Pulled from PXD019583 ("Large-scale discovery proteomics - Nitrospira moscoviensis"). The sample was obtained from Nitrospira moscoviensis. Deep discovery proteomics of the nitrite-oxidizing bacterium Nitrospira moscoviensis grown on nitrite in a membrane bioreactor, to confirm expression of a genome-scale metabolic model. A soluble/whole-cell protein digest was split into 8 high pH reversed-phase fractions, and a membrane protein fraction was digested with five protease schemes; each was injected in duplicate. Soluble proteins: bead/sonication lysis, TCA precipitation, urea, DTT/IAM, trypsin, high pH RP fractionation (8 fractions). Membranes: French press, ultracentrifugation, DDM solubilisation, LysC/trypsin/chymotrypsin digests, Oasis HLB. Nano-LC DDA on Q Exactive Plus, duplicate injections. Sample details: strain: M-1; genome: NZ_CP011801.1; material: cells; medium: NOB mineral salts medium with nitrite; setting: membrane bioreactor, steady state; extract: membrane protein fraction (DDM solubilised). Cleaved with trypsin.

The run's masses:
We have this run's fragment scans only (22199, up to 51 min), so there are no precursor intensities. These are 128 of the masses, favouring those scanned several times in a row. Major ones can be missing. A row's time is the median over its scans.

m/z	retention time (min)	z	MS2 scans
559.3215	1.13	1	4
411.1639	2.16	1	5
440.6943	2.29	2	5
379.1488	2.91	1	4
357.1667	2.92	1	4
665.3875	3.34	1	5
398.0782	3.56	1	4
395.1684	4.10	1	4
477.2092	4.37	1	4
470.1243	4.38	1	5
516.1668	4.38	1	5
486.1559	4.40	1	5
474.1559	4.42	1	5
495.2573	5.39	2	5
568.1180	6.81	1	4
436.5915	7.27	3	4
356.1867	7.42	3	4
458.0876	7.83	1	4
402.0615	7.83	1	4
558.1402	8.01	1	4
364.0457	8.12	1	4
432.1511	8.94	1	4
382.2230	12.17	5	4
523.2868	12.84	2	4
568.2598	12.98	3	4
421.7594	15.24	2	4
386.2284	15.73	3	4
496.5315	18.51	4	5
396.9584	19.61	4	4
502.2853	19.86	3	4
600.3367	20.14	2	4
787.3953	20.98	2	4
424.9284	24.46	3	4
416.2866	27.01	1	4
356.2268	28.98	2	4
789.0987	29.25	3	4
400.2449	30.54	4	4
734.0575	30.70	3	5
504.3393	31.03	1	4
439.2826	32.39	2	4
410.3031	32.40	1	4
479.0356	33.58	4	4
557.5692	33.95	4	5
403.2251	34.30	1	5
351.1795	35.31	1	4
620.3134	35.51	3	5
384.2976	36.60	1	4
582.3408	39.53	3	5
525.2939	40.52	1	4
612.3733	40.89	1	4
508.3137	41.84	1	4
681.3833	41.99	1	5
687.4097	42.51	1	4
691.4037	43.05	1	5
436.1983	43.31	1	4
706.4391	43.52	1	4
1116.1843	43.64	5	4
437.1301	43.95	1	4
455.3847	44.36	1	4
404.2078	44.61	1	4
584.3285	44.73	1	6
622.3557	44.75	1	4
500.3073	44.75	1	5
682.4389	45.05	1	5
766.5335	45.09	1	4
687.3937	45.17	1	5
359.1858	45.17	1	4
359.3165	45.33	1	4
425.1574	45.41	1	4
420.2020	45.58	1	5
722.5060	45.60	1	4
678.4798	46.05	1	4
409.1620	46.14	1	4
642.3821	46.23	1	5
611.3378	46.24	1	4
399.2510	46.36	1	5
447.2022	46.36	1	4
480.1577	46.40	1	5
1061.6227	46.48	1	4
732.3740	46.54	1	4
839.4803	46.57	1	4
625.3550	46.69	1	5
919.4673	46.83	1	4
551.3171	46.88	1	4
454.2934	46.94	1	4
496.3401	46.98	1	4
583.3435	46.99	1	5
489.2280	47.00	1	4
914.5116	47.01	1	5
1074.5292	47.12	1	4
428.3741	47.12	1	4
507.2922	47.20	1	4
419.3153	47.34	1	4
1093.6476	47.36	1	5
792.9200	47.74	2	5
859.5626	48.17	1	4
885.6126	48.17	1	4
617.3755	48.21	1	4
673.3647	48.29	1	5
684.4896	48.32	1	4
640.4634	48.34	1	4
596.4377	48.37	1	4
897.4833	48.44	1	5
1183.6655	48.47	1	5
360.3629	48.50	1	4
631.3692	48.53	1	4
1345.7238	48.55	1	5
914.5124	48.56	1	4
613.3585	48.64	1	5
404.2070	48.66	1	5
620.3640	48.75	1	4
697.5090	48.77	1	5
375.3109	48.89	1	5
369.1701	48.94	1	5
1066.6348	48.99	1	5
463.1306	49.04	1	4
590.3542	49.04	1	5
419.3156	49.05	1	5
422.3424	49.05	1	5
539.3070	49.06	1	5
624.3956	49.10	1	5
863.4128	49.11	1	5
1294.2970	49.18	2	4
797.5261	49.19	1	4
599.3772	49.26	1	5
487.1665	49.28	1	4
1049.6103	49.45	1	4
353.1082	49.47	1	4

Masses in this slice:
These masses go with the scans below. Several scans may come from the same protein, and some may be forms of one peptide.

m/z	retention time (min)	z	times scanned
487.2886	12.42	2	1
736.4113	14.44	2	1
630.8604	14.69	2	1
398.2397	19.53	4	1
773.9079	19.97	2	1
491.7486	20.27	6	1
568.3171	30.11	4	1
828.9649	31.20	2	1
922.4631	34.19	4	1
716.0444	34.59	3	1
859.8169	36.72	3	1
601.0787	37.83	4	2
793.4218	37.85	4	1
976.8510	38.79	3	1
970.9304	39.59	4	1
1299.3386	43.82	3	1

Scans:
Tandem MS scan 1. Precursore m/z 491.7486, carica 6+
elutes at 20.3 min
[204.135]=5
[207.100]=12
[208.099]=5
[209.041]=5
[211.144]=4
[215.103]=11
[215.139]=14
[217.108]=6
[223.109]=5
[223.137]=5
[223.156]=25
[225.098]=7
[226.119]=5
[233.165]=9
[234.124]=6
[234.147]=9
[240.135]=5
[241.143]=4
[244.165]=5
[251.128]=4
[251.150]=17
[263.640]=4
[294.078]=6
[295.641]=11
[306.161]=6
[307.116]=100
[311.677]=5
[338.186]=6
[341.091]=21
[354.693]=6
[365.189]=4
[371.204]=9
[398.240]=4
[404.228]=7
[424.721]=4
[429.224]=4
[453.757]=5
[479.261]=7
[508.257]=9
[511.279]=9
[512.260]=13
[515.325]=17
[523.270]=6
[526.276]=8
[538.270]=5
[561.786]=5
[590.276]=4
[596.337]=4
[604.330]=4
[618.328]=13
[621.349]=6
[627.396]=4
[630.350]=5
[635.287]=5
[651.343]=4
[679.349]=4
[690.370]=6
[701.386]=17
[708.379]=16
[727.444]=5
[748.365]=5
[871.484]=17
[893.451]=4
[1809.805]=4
Leading candidate: HIESAIGHRPHVTMDDGADVVSHLHSK [probable]
Annotated peaks: 223.156 is a2, 234.147 is y2, 251.150 is b2, 338.186 is HVT internal, 354.693 is b7 2+, 371.204 is y3, 404.228 is y7 2+, 453.757 is y8 2+, 479.261 is b13 3+, 511.279 is y9 2+, 538.270 is b5, 604.330 is y5-NH3, 618.328 is b11 2+, 621.349 is y5, 651.343 is b6, 690.370 is b7-H2O, 708.379 is b7

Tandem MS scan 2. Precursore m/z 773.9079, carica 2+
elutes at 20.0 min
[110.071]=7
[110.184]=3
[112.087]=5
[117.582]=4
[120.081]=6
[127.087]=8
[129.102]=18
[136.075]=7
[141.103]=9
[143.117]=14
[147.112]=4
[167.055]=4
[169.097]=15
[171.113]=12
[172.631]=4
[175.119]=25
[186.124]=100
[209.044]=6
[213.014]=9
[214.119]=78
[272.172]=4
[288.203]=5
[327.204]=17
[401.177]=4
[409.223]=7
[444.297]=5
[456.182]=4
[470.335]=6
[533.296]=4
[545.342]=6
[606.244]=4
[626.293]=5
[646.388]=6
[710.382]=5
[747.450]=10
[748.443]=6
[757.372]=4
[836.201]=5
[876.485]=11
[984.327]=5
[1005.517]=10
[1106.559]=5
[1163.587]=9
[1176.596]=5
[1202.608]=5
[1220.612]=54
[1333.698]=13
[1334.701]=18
Leading candidate: NVIGGTEETTTGVIR [confident]
Annotated peaks: 112.087 is immonium R-NH3, 143.117 is IG-CO internal, 171.113 is IG internal, 175.119 is y1, 186.124 is a2, 214.119 is b2, 288.203 is y2, 327.204 is b3, 444.297 is y4, 545.342 is y5, 646.388 is y6, 876.485 is y8, 1005.517 is y9, 1106.559 is y10, 1163.587 is y11, 1202.608 is y12-H2O, 1220.612 is y12, 1333.698 is y13, 1334.701 is y13 isotope

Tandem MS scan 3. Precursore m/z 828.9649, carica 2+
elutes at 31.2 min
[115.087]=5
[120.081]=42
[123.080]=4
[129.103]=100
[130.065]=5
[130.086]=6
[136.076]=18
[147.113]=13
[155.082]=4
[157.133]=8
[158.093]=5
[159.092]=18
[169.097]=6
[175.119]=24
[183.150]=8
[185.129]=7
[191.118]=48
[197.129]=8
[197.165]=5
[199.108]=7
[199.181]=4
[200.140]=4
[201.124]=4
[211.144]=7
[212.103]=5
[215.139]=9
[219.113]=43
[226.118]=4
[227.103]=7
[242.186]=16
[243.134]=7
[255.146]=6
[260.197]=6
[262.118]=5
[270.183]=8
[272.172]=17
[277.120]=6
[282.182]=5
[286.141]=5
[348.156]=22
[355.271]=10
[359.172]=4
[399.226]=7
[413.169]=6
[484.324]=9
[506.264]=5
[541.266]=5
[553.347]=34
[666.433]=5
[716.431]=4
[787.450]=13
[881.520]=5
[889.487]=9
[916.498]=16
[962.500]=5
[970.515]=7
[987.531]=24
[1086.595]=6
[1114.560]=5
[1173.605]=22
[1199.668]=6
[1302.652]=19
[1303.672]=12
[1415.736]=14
Leading candidate: LKIEWAEATMPVLR [confident]
Annotated peaks: 158.093 is y1-NH3, 159.092 is immonium W, 175.119 is y1, 242.186 is b2, 355.271 is b3, 484.324 is y4, 787.450 is y7, 916.498 is y8, 987.531 is y9, 1173.605 is b10, 1302.652 is y11, 1415.736 is y12

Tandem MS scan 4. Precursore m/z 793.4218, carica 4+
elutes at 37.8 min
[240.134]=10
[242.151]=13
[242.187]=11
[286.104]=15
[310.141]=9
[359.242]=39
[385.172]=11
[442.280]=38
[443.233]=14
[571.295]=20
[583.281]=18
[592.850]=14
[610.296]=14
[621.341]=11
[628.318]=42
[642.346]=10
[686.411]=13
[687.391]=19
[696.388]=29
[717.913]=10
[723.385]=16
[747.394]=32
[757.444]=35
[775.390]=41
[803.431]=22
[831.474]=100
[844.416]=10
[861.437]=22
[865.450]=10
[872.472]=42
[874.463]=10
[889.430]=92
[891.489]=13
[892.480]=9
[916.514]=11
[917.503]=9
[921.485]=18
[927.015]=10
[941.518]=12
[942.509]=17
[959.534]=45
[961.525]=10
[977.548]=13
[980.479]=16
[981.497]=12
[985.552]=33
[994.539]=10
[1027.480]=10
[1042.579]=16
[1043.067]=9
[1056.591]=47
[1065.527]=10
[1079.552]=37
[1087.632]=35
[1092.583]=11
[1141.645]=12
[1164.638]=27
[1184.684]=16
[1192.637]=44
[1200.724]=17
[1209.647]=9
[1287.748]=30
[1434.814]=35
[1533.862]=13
Leading candidate: SRAQQGFNPTETATFVFSLKQPLFDAIR as its M+1 isotope [confident]
Annotated peaks: 242.187 is LK internal, 359.242 is y3, 443.233 is b4, 571.295 is b5, 621.341 is y5, 628.318 is b6, 717.913 is y12 2+, 747.394 is a7, 775.390 is b7, 831.474 is y7, 861.437 is a8, 889.430 is b8, 891.489 is y15 2+, 927.015 is y16 2+, 941.518 is y8-H2O, 942.509 is y8-NH3, 959.534 is y8, 977.548 is y17 2+, 1087.632 is y9, 1092.583 is y19 2+, 1200.724 is y10, 1287.748 is y11, 1434.814 is y12, 1533.862 is y13

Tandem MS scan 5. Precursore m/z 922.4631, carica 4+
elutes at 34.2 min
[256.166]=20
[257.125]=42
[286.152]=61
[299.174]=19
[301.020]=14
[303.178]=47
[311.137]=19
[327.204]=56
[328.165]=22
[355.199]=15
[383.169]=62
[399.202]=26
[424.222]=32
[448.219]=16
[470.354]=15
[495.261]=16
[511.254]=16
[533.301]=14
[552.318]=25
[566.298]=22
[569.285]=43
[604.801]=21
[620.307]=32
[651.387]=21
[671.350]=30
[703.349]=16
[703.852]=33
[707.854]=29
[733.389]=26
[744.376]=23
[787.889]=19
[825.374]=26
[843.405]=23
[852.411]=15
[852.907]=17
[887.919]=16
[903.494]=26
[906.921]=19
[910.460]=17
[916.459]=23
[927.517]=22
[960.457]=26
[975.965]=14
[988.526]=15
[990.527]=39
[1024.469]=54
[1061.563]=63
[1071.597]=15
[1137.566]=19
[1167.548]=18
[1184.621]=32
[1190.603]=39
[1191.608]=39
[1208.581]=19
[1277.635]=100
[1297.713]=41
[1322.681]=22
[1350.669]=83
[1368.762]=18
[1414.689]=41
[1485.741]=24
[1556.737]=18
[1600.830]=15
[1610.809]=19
Leading candidate: LVNLATAEGHPSSVM[Oxidation]DMSFANQALGAEYIVKNYK as its M+2 isotope [possible] / LVNLATAEGHPSSVMDM[Oxidation]SFANQALGAEYIVKNYK as its M+2 isotope [possible]
Localization is not certain.
Annotated peaks for the first candidate: 299.174 is NLA internal, 327.204 is b3, 424.222 is y3, 495.261 is b10-NH3 2+, 552.318 is y4, 651.387 is y5, 927.517 is y7, 988.526 is b10-H2O, 1184.621 is y10, 1190.603 is b12, 1191.608 is b12 isotope, 1277.635 is b13, 1297.713 is y11, 1368.762 is y12

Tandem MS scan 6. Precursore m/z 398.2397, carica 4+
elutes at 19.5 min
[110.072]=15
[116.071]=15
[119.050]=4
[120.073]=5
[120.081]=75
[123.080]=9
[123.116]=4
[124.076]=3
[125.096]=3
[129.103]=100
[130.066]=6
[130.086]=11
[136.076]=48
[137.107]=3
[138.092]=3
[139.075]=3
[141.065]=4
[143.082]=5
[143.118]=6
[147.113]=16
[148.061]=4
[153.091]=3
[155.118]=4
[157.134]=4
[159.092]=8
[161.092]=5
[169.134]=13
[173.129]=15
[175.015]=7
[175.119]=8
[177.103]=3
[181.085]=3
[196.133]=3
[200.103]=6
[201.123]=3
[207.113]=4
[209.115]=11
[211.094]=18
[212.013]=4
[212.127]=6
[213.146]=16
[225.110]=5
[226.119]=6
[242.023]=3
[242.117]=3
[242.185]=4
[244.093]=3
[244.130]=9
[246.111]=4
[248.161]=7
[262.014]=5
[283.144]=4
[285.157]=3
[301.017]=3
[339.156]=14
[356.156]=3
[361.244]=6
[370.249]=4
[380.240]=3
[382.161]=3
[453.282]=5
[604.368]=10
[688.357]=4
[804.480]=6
Leading candidate: LKLAGM[Oxidation]GVSIDKLTK [probable]
Annotated peaks: 116.071 is y2-NH3 2+, 129.103 is y1-H2O, 130.086 is y1-NH3, 147.113 is y1, 169.134 is b3-H2O 2+, 242.185 is b2, 248.161 is y2, 361.244 is y3, 604.368 is y5, 804.480 is y7

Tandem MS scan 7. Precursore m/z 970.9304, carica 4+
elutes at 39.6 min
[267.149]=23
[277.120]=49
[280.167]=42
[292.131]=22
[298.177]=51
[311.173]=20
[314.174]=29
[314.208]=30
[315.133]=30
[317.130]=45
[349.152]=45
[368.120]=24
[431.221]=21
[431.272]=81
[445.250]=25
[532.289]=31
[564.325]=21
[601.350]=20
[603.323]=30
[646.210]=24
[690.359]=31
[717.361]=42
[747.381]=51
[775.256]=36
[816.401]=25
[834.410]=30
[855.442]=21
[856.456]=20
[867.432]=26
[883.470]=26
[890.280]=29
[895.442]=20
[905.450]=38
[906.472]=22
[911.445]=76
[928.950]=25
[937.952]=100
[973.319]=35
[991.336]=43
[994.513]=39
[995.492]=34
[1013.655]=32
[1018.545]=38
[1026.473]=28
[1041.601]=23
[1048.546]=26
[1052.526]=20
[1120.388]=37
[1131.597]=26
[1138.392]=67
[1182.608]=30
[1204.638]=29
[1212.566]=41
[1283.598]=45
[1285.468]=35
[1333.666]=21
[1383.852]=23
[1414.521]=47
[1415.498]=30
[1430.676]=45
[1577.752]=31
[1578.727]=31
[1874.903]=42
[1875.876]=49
Leading candidate: DHDYDEDTFFEMGQYIPTVFFAWDGHNGDAGRK [probable]
Annotated peaks: 277.120 is FE internal, 280.167 is PTV-H2O internal, 292.131 is QY internal, 298.177 is PTV internal, 317.130 is MGQ internal, 349.152 is GQY internal, 368.120 is b3, 431.272 is y4, 445.250 is PTVF internal, 603.323 is y6, 646.210 is b5, 717.361 is y7, 775.256 is b6, 890.280 is b7, 911.445 is y9, 928.950 is y17-H2O 2+, 937.952 is y17 2+, 973.319 is b8-H2O, 991.336 is b8, 1026.473 is y10, 1120.388 is b9-H2O, 1138.392 is b9, 1212.566 is y11, 1283.598 is y12, 1285.468 is b10, 1414.521 is b11, 1430.676 is y13, 1577.752 is y14, 1874.903 is y17

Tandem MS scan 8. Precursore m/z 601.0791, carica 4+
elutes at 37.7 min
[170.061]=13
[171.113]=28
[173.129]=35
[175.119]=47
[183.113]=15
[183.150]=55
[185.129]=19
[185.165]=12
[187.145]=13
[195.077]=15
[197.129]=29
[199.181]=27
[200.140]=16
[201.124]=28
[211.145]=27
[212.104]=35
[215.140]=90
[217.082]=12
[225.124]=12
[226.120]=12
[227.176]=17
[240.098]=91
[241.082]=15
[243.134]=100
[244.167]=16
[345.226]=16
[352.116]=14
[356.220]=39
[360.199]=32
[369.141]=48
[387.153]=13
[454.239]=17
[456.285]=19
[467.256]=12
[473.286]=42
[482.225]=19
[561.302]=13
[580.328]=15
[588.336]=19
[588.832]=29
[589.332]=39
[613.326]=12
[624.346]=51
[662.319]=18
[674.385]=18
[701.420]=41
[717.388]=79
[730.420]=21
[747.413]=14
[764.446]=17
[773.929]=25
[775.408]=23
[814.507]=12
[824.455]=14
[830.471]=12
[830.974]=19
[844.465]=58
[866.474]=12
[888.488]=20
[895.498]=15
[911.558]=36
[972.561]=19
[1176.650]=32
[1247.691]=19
Leading candidate: EQEILELIWAGFKNKEIGQR [confident]
Annotated peaks: 175.119 is y1, 240.098 is b2-H2O, 241.082 is b2-NH3, 356.220 is EIL internal, 360.199 is y3, 369.141 is b3-H2O, 387.153 is b3, 473.286 is y4, 482.225 is b4-H2O, 588.832 is y10 2+, 589.332 is y10 2+ isotope, 613.326 is b5, 624.346 is y11 2+, 717.388 is y12 2+, 730.420 is y6, 773.929 is y13 2+, 830.471 is y14 2+, 830.974 is y14 2+ isotope, 844.465 is y7, 972.561 is y8, 1176.650 is y10, 1247.691 is y11

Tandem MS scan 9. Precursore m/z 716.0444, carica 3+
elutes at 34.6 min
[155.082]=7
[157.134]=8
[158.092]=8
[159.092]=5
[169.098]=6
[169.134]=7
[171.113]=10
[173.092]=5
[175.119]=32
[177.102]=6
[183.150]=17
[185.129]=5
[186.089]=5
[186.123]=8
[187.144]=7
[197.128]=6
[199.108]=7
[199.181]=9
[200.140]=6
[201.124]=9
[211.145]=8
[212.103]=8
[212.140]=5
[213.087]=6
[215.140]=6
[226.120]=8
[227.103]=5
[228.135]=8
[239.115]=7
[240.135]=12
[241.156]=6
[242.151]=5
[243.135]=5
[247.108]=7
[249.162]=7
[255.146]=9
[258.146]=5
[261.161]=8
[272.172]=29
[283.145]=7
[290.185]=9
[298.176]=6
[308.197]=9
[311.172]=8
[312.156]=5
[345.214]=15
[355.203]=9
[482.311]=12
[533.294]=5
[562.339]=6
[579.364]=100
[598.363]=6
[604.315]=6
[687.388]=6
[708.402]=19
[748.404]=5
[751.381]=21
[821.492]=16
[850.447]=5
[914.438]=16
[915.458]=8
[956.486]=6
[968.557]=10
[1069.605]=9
Leading candidate: KM[Oxidation]AVSAFYYTFLEPPIPR [confident]
Annotated peaks: 158.092 is y1-NH3, 171.113 is AV internal, 175.119 is y1, 183.150 is PI-CO internal, 199.108 is EP-CO internal, 211.145 is PI internal, 212.140 is b2-CH4SO, 215.140 is LE-CO internal, 227.103 is EP internal, 240.135 is AVS-H2O internal, 243.135 is LE internal, 255.146 is y2-NH3, 258.146 is AVS internal, 261.161 is FL internal, 272.172 is y2, 290.185 is y5 2+, 308.197 is PPI internal, 482.311 is y4, 562.339 is y5-NH3, 579.364 is y5, 604.315 is b6, 687.388 is b7-CH4SO, 708.402 is y6, 751.381 is b7, 821.492 is y7, 850.447 is b8-CH4SO, 914.438 is b8, 968.557 is y8, 1069.605 is y9

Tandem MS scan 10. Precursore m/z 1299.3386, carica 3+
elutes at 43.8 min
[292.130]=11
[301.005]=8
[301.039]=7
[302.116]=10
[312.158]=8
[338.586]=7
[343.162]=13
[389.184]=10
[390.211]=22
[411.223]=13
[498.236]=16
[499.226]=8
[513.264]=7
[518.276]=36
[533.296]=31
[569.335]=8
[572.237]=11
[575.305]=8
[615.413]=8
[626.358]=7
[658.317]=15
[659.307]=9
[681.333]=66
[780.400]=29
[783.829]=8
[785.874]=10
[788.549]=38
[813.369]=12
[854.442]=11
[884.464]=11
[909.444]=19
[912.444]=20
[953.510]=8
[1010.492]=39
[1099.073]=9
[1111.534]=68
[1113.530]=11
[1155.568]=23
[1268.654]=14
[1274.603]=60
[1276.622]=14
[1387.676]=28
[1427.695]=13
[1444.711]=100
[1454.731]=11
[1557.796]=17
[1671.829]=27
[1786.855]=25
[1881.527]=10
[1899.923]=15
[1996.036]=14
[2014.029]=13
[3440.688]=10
Leading candidate: GAEDAQQLVKDLWDLTVLLDNLGLYTTEVYQQSR as its M+1 isotope [confident]
Annotated peaks: 292.130 is YQ internal, 302.116 is WD internal, 343.162 is LDN internal, 390.211 is y3, 518.276 is y4, 572.237 is b6, 681.333 is y5, 780.400 is y6, 813.369 is b8, 909.444 is y7, 912.444 is b9, 1010.492 is y8, 1111.534 is y9, 1155.568 is b11, 1268.654 is b12, 1274.603 is y10, 1387.676 is y11, 1427.695 is y12-NH3, 1444.711 is y12, 1454.731 is b13, 1557.796 is y13, 1671.829 is y14, 1786.855 is y15, 1996.036 is b18

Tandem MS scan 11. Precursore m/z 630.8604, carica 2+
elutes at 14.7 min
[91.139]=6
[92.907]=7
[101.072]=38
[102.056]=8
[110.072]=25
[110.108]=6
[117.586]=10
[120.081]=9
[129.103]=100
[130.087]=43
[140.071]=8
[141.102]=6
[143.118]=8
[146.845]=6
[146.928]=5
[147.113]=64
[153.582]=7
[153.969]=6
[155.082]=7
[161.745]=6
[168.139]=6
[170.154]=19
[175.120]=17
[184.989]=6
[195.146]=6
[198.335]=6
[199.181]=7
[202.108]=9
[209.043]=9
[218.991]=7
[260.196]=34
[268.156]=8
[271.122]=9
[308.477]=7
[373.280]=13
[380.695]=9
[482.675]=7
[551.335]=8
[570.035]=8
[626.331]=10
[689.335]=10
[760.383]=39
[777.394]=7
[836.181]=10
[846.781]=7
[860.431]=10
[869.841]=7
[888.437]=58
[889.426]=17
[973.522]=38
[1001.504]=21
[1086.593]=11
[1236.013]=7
Leading candidate: MRVSNTAQLLK [probable]
Annotated peaks: 101.072 is immonium Q, 129.103 is y1-H2O, 130.087 is y1-NH3, 147.113 is y1, 260.196 is y2, 271.122 is b2-NH3, 373.280 is y3, 380.695 is b7 2+, 689.335 is b6, 760.383 is b7, 888.437 is b8, 973.522 is a9, 1001.504 is b9

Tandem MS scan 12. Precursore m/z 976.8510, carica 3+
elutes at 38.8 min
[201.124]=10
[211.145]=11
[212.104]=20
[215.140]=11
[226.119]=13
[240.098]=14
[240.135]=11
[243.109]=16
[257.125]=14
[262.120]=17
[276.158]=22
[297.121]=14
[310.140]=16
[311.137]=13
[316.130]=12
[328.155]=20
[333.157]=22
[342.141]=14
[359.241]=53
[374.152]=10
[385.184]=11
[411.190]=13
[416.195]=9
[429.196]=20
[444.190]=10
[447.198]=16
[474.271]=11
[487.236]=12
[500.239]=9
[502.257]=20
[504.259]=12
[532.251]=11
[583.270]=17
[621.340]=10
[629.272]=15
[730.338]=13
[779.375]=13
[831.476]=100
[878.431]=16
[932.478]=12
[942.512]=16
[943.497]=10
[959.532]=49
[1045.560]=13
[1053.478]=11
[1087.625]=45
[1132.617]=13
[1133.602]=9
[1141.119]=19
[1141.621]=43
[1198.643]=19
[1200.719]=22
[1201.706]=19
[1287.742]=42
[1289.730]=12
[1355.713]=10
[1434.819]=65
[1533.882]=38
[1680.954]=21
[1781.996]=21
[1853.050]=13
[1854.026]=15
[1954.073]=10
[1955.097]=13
Leading candidate: AQQGFNPTETATFVFSLKQPLFDAIR as its M+2 isotope [probable] / AQQGFN[Deamidated]PTETATFVFSLKQPLFDAIR as its M+1 isotope [unlikely]
Either deamidation, or the instrument picked a heavier isotope.
Annotated peaks for the first candidate: 201.124 is SL internal, 211.145 is PL internal, 212.104 is NP internal, 226.119 is QP internal, 257.125 is QQ internal, 262.120 is FN internal, 311.137 is b3-NH3, 328.155 is b3, 333.157 is QGF internal, 359.241 is y3, 385.184 is b4, 416.195 is GFNP internal, 447.198 is QGFN internal, 474.271 is y4, 500.239 is PTETA internal, 504.259 is a5, 532.251 is b5, 621.340 is y5, 629.272 is b6-NH3, 831.476 is y7, 942.512 is y8-NH3, 959.532 is y8, 1087.625 is y9, 1132.617 is y20-NH3 2+, 1141.119 is y20 2+, 1141.621 is y20 2+ isotope, 1200.719 is y10, 1287.742 is y11, 1355.713 is y24-NH3 2+, 1434.819 is y12, 1533.882 is y13, 1680.954 is y14, 1781.996 is y15, 1853.050 is y16, 1954.073 is y17

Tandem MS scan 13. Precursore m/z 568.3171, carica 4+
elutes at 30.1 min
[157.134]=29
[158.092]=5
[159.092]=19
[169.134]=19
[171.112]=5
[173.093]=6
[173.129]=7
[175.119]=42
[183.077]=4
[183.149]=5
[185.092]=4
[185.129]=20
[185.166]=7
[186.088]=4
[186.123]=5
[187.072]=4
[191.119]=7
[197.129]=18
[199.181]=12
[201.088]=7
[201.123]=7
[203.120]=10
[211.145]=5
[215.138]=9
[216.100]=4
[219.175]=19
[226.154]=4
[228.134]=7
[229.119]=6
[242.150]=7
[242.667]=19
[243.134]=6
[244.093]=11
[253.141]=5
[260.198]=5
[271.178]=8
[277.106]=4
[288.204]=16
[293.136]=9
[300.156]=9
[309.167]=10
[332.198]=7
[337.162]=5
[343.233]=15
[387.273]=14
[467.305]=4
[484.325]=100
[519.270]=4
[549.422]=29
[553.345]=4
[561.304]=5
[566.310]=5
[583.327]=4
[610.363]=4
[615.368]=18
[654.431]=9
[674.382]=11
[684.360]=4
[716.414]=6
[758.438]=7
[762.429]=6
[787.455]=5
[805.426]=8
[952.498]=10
Leading candidate: LADQGKLKIEWAEATMPVLR as its M+1 isotope [probable]
Annotated peaks: 157.134 is a2, 158.092 is y1-NH3, 159.092 is immonium W, 169.134 is PV-CO internal, 173.093 is AT internal, 175.119 is y1, 183.077 is AE-H2O internal, 185.129 is b2, 186.088 is QG internal, 186.123 is GK internal, 187.072 is AD internal, 197.129 is PV internal, 201.088 is AE internal, 215.138 is IE-CO internal, 216.100 is DQ-CO internal, 242.667 is y4 2+, 243.134 is IE internal, 244.093 is DQ internal, 271.178 is y2-NH3, 288.204 is y2, 300.156 is b3, 387.273 is y3, 467.305 is y4-NH3, 484.325 is y4, 615.368 is y5, 716.414 is y6, 787.455 is y7

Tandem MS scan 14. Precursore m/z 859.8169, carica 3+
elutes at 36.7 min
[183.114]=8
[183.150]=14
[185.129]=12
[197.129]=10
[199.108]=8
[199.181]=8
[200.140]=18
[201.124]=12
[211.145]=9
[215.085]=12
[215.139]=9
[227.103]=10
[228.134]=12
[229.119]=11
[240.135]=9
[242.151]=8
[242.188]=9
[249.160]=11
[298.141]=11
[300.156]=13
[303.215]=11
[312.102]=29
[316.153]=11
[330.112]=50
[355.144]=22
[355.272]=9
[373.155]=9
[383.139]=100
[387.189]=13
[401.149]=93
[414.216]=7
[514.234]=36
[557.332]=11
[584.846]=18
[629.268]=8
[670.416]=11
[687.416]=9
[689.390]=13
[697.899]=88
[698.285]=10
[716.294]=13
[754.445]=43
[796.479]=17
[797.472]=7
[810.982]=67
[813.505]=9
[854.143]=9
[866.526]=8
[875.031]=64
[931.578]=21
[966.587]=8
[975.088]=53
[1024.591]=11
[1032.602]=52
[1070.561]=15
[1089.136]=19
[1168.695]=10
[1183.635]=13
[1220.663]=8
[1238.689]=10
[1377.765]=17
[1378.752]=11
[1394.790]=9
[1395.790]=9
Leading candidate: unassigned

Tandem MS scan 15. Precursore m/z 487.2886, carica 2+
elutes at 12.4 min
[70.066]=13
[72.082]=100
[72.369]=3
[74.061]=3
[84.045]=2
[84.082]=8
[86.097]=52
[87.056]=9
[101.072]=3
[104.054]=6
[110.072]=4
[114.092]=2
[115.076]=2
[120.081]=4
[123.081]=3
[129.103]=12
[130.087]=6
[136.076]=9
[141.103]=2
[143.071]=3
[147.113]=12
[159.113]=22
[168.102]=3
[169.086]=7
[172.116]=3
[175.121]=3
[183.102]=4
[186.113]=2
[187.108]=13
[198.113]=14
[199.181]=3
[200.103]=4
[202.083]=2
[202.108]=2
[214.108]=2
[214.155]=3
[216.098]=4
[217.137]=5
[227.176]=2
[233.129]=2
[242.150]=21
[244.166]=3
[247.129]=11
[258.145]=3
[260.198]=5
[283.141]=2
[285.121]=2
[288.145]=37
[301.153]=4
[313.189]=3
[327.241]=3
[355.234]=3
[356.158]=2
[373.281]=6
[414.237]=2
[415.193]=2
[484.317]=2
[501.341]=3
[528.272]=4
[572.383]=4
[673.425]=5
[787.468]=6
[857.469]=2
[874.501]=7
Compared with scan 11, the neutral mass is about 287.14 Da lighter. The peaks in common include scan 11's y1, y2 and y3.
Leading candidate: VSNTAQLLK [confident]
Annotated peaks: 72.082 is immonium V, 74.061 is immonium T, 84.045 is immonium Q-NH3, 84.082 is immonium K-NH3, 86.097 is immonium L/I, 87.056 is immonium N, 101.072 is immonium Q, 129.103 is y1-H2O, 130.087 is y1-NH3, 147.113 is y1, 159.113 is a2, 187.108 is b2, 199.181 is LL-CO internal, 200.103 is AQ internal, 202.083 is SN internal, 214.155 is QL-CO internal, 216.098 is NT internal, 227.176 is LL internal, 242.150 is QL internal, 260.198 is y2, 283.141 is b3-H2O, 301.153 is b3, 313.189 is AQL internal, 355.234 is QLL internal, 373.281 is y3, 414.237 is TAQL internal, 415.193 is NTAQ internal, 484.317 is y4-NH3, 501.341 is y4, 572.383 is y5, 673.425 is y6, 787.468 is y7, 857.469 is y8-NH3, 874.501 is y8

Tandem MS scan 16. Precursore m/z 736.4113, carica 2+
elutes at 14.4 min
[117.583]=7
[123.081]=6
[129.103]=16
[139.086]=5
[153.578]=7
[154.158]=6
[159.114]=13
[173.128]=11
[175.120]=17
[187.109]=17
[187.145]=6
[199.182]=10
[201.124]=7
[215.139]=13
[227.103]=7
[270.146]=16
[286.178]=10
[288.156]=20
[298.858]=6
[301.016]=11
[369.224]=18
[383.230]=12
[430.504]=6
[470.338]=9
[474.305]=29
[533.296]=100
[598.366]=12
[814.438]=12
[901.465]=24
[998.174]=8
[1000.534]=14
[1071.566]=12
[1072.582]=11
Leading candidate: SVTLAVSTDKTPPR [confident]
Annotated peaks: 159.114 is a2, 175.120 is y1, 187.109 is b2, 270.146 is b3-H2O, 286.178 is TLA internal, 288.156 is b3, 369.224 is y3, 383.230 is b4-H2O, 598.366 is y5, 814.438 is y7, 901.465 is y8, 1000.534 is y9, 1071.566 is y10

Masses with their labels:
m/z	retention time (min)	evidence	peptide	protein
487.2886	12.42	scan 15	VSNTAQLLK	Transcriptional regulator, LuxR family (A0A0K2GIR6)
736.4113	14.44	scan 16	SVTLAVSTDKTPPR	yhbC
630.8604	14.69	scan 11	MRVSNTAQLLK	Transcriptional regulator, LuxR family (A0A0K2GIR6)
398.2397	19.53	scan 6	LKLAGM[Oxidation]GVSIDKLTK	ahcY
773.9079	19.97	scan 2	NVIGGTEETTTGVIR	ahcY
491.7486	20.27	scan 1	HIESAIGHRPHVTMDDGADVVSHLHSK	ahcY
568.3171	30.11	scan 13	LADQGKLKIEWAEATMPVLR as its M+1 isotope	ahcY
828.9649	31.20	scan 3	LKIEWAEATMPVLR	ahcY
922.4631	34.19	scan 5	LVNLATAEGHPSSVM[Oxidation]DMSFANQALGAEYIVKNYK as its M+2 isotope (site uncertain)	ahcY
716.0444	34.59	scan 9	KM[Oxidation]AVSAFYYTFLEPPIPR	Putative Nitrite oxidoreductase, cytochrome c containing membrane subunit (A0A0K2GHE3)
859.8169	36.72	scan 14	not assigned	-
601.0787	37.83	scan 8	EQEILELIWAGFKNKEIGQR	Transcriptional regulator, LuxR family (A0A0K2GIR6)
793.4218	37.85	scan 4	SRAQQGFNPTETATFVFSLKQPLFDAIR as its M+1 isotope	Putative RsbT co-antagonist protein rsbRA (A0A0K2GE18)
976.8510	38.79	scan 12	AQQGFNPTETATFVFSLKQPLFDAIR as its M+2 isotope	Putative RsbT co-antagonist protein rsbRA (A0A0K2GE18)
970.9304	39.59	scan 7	DHDYDEDTFFEMGQYIPTVFFAWDGHNGDAGRK	Putative Nitrite oxidoreductase, cytochrome c containing membrane subunit (A0A0K2GHE3)
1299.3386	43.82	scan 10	GAEDAQQLVKDLWDLTVLLDNLGLYTTEVYQQSR as its M+1 isotope	Putative RsbT co-antagonist protein rsbRA (A0A0K2GE18)

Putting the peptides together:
- Scans 1, 2, 3, 5, 6 and 13: 6 peptides of Adenosylhomocysteinase (ahcY, A0A0K2G8F8). These scans cover residues 10-29, 110-136, 143-157, 338-371 and 391-405 of its 418 residues.
- Scans 4, 10 and 12: 3 peptides of Putative RsbT co-antagonist protein rsbRA (NITMOv2_2687, A0A0K2GE18). These scans cover residues 81-108 and 111-144 of its 284 residues.
- Scans 7 and 9: 2 peptides of Putative Nitrite oxidoreductase, cytochrome c containing membrane subunit (NITMOv2_3640, A0A0K2GHE3). These scans cover residues 509-558 of its 591 residues.
- Scans 8, 11 and 15: 3 peptides of Transcriptional regulator, LuxR family (NITMOv2_4457, A0A0K2GIR6). These scans cover residues 33-52 and 71-81 of its 92 residues.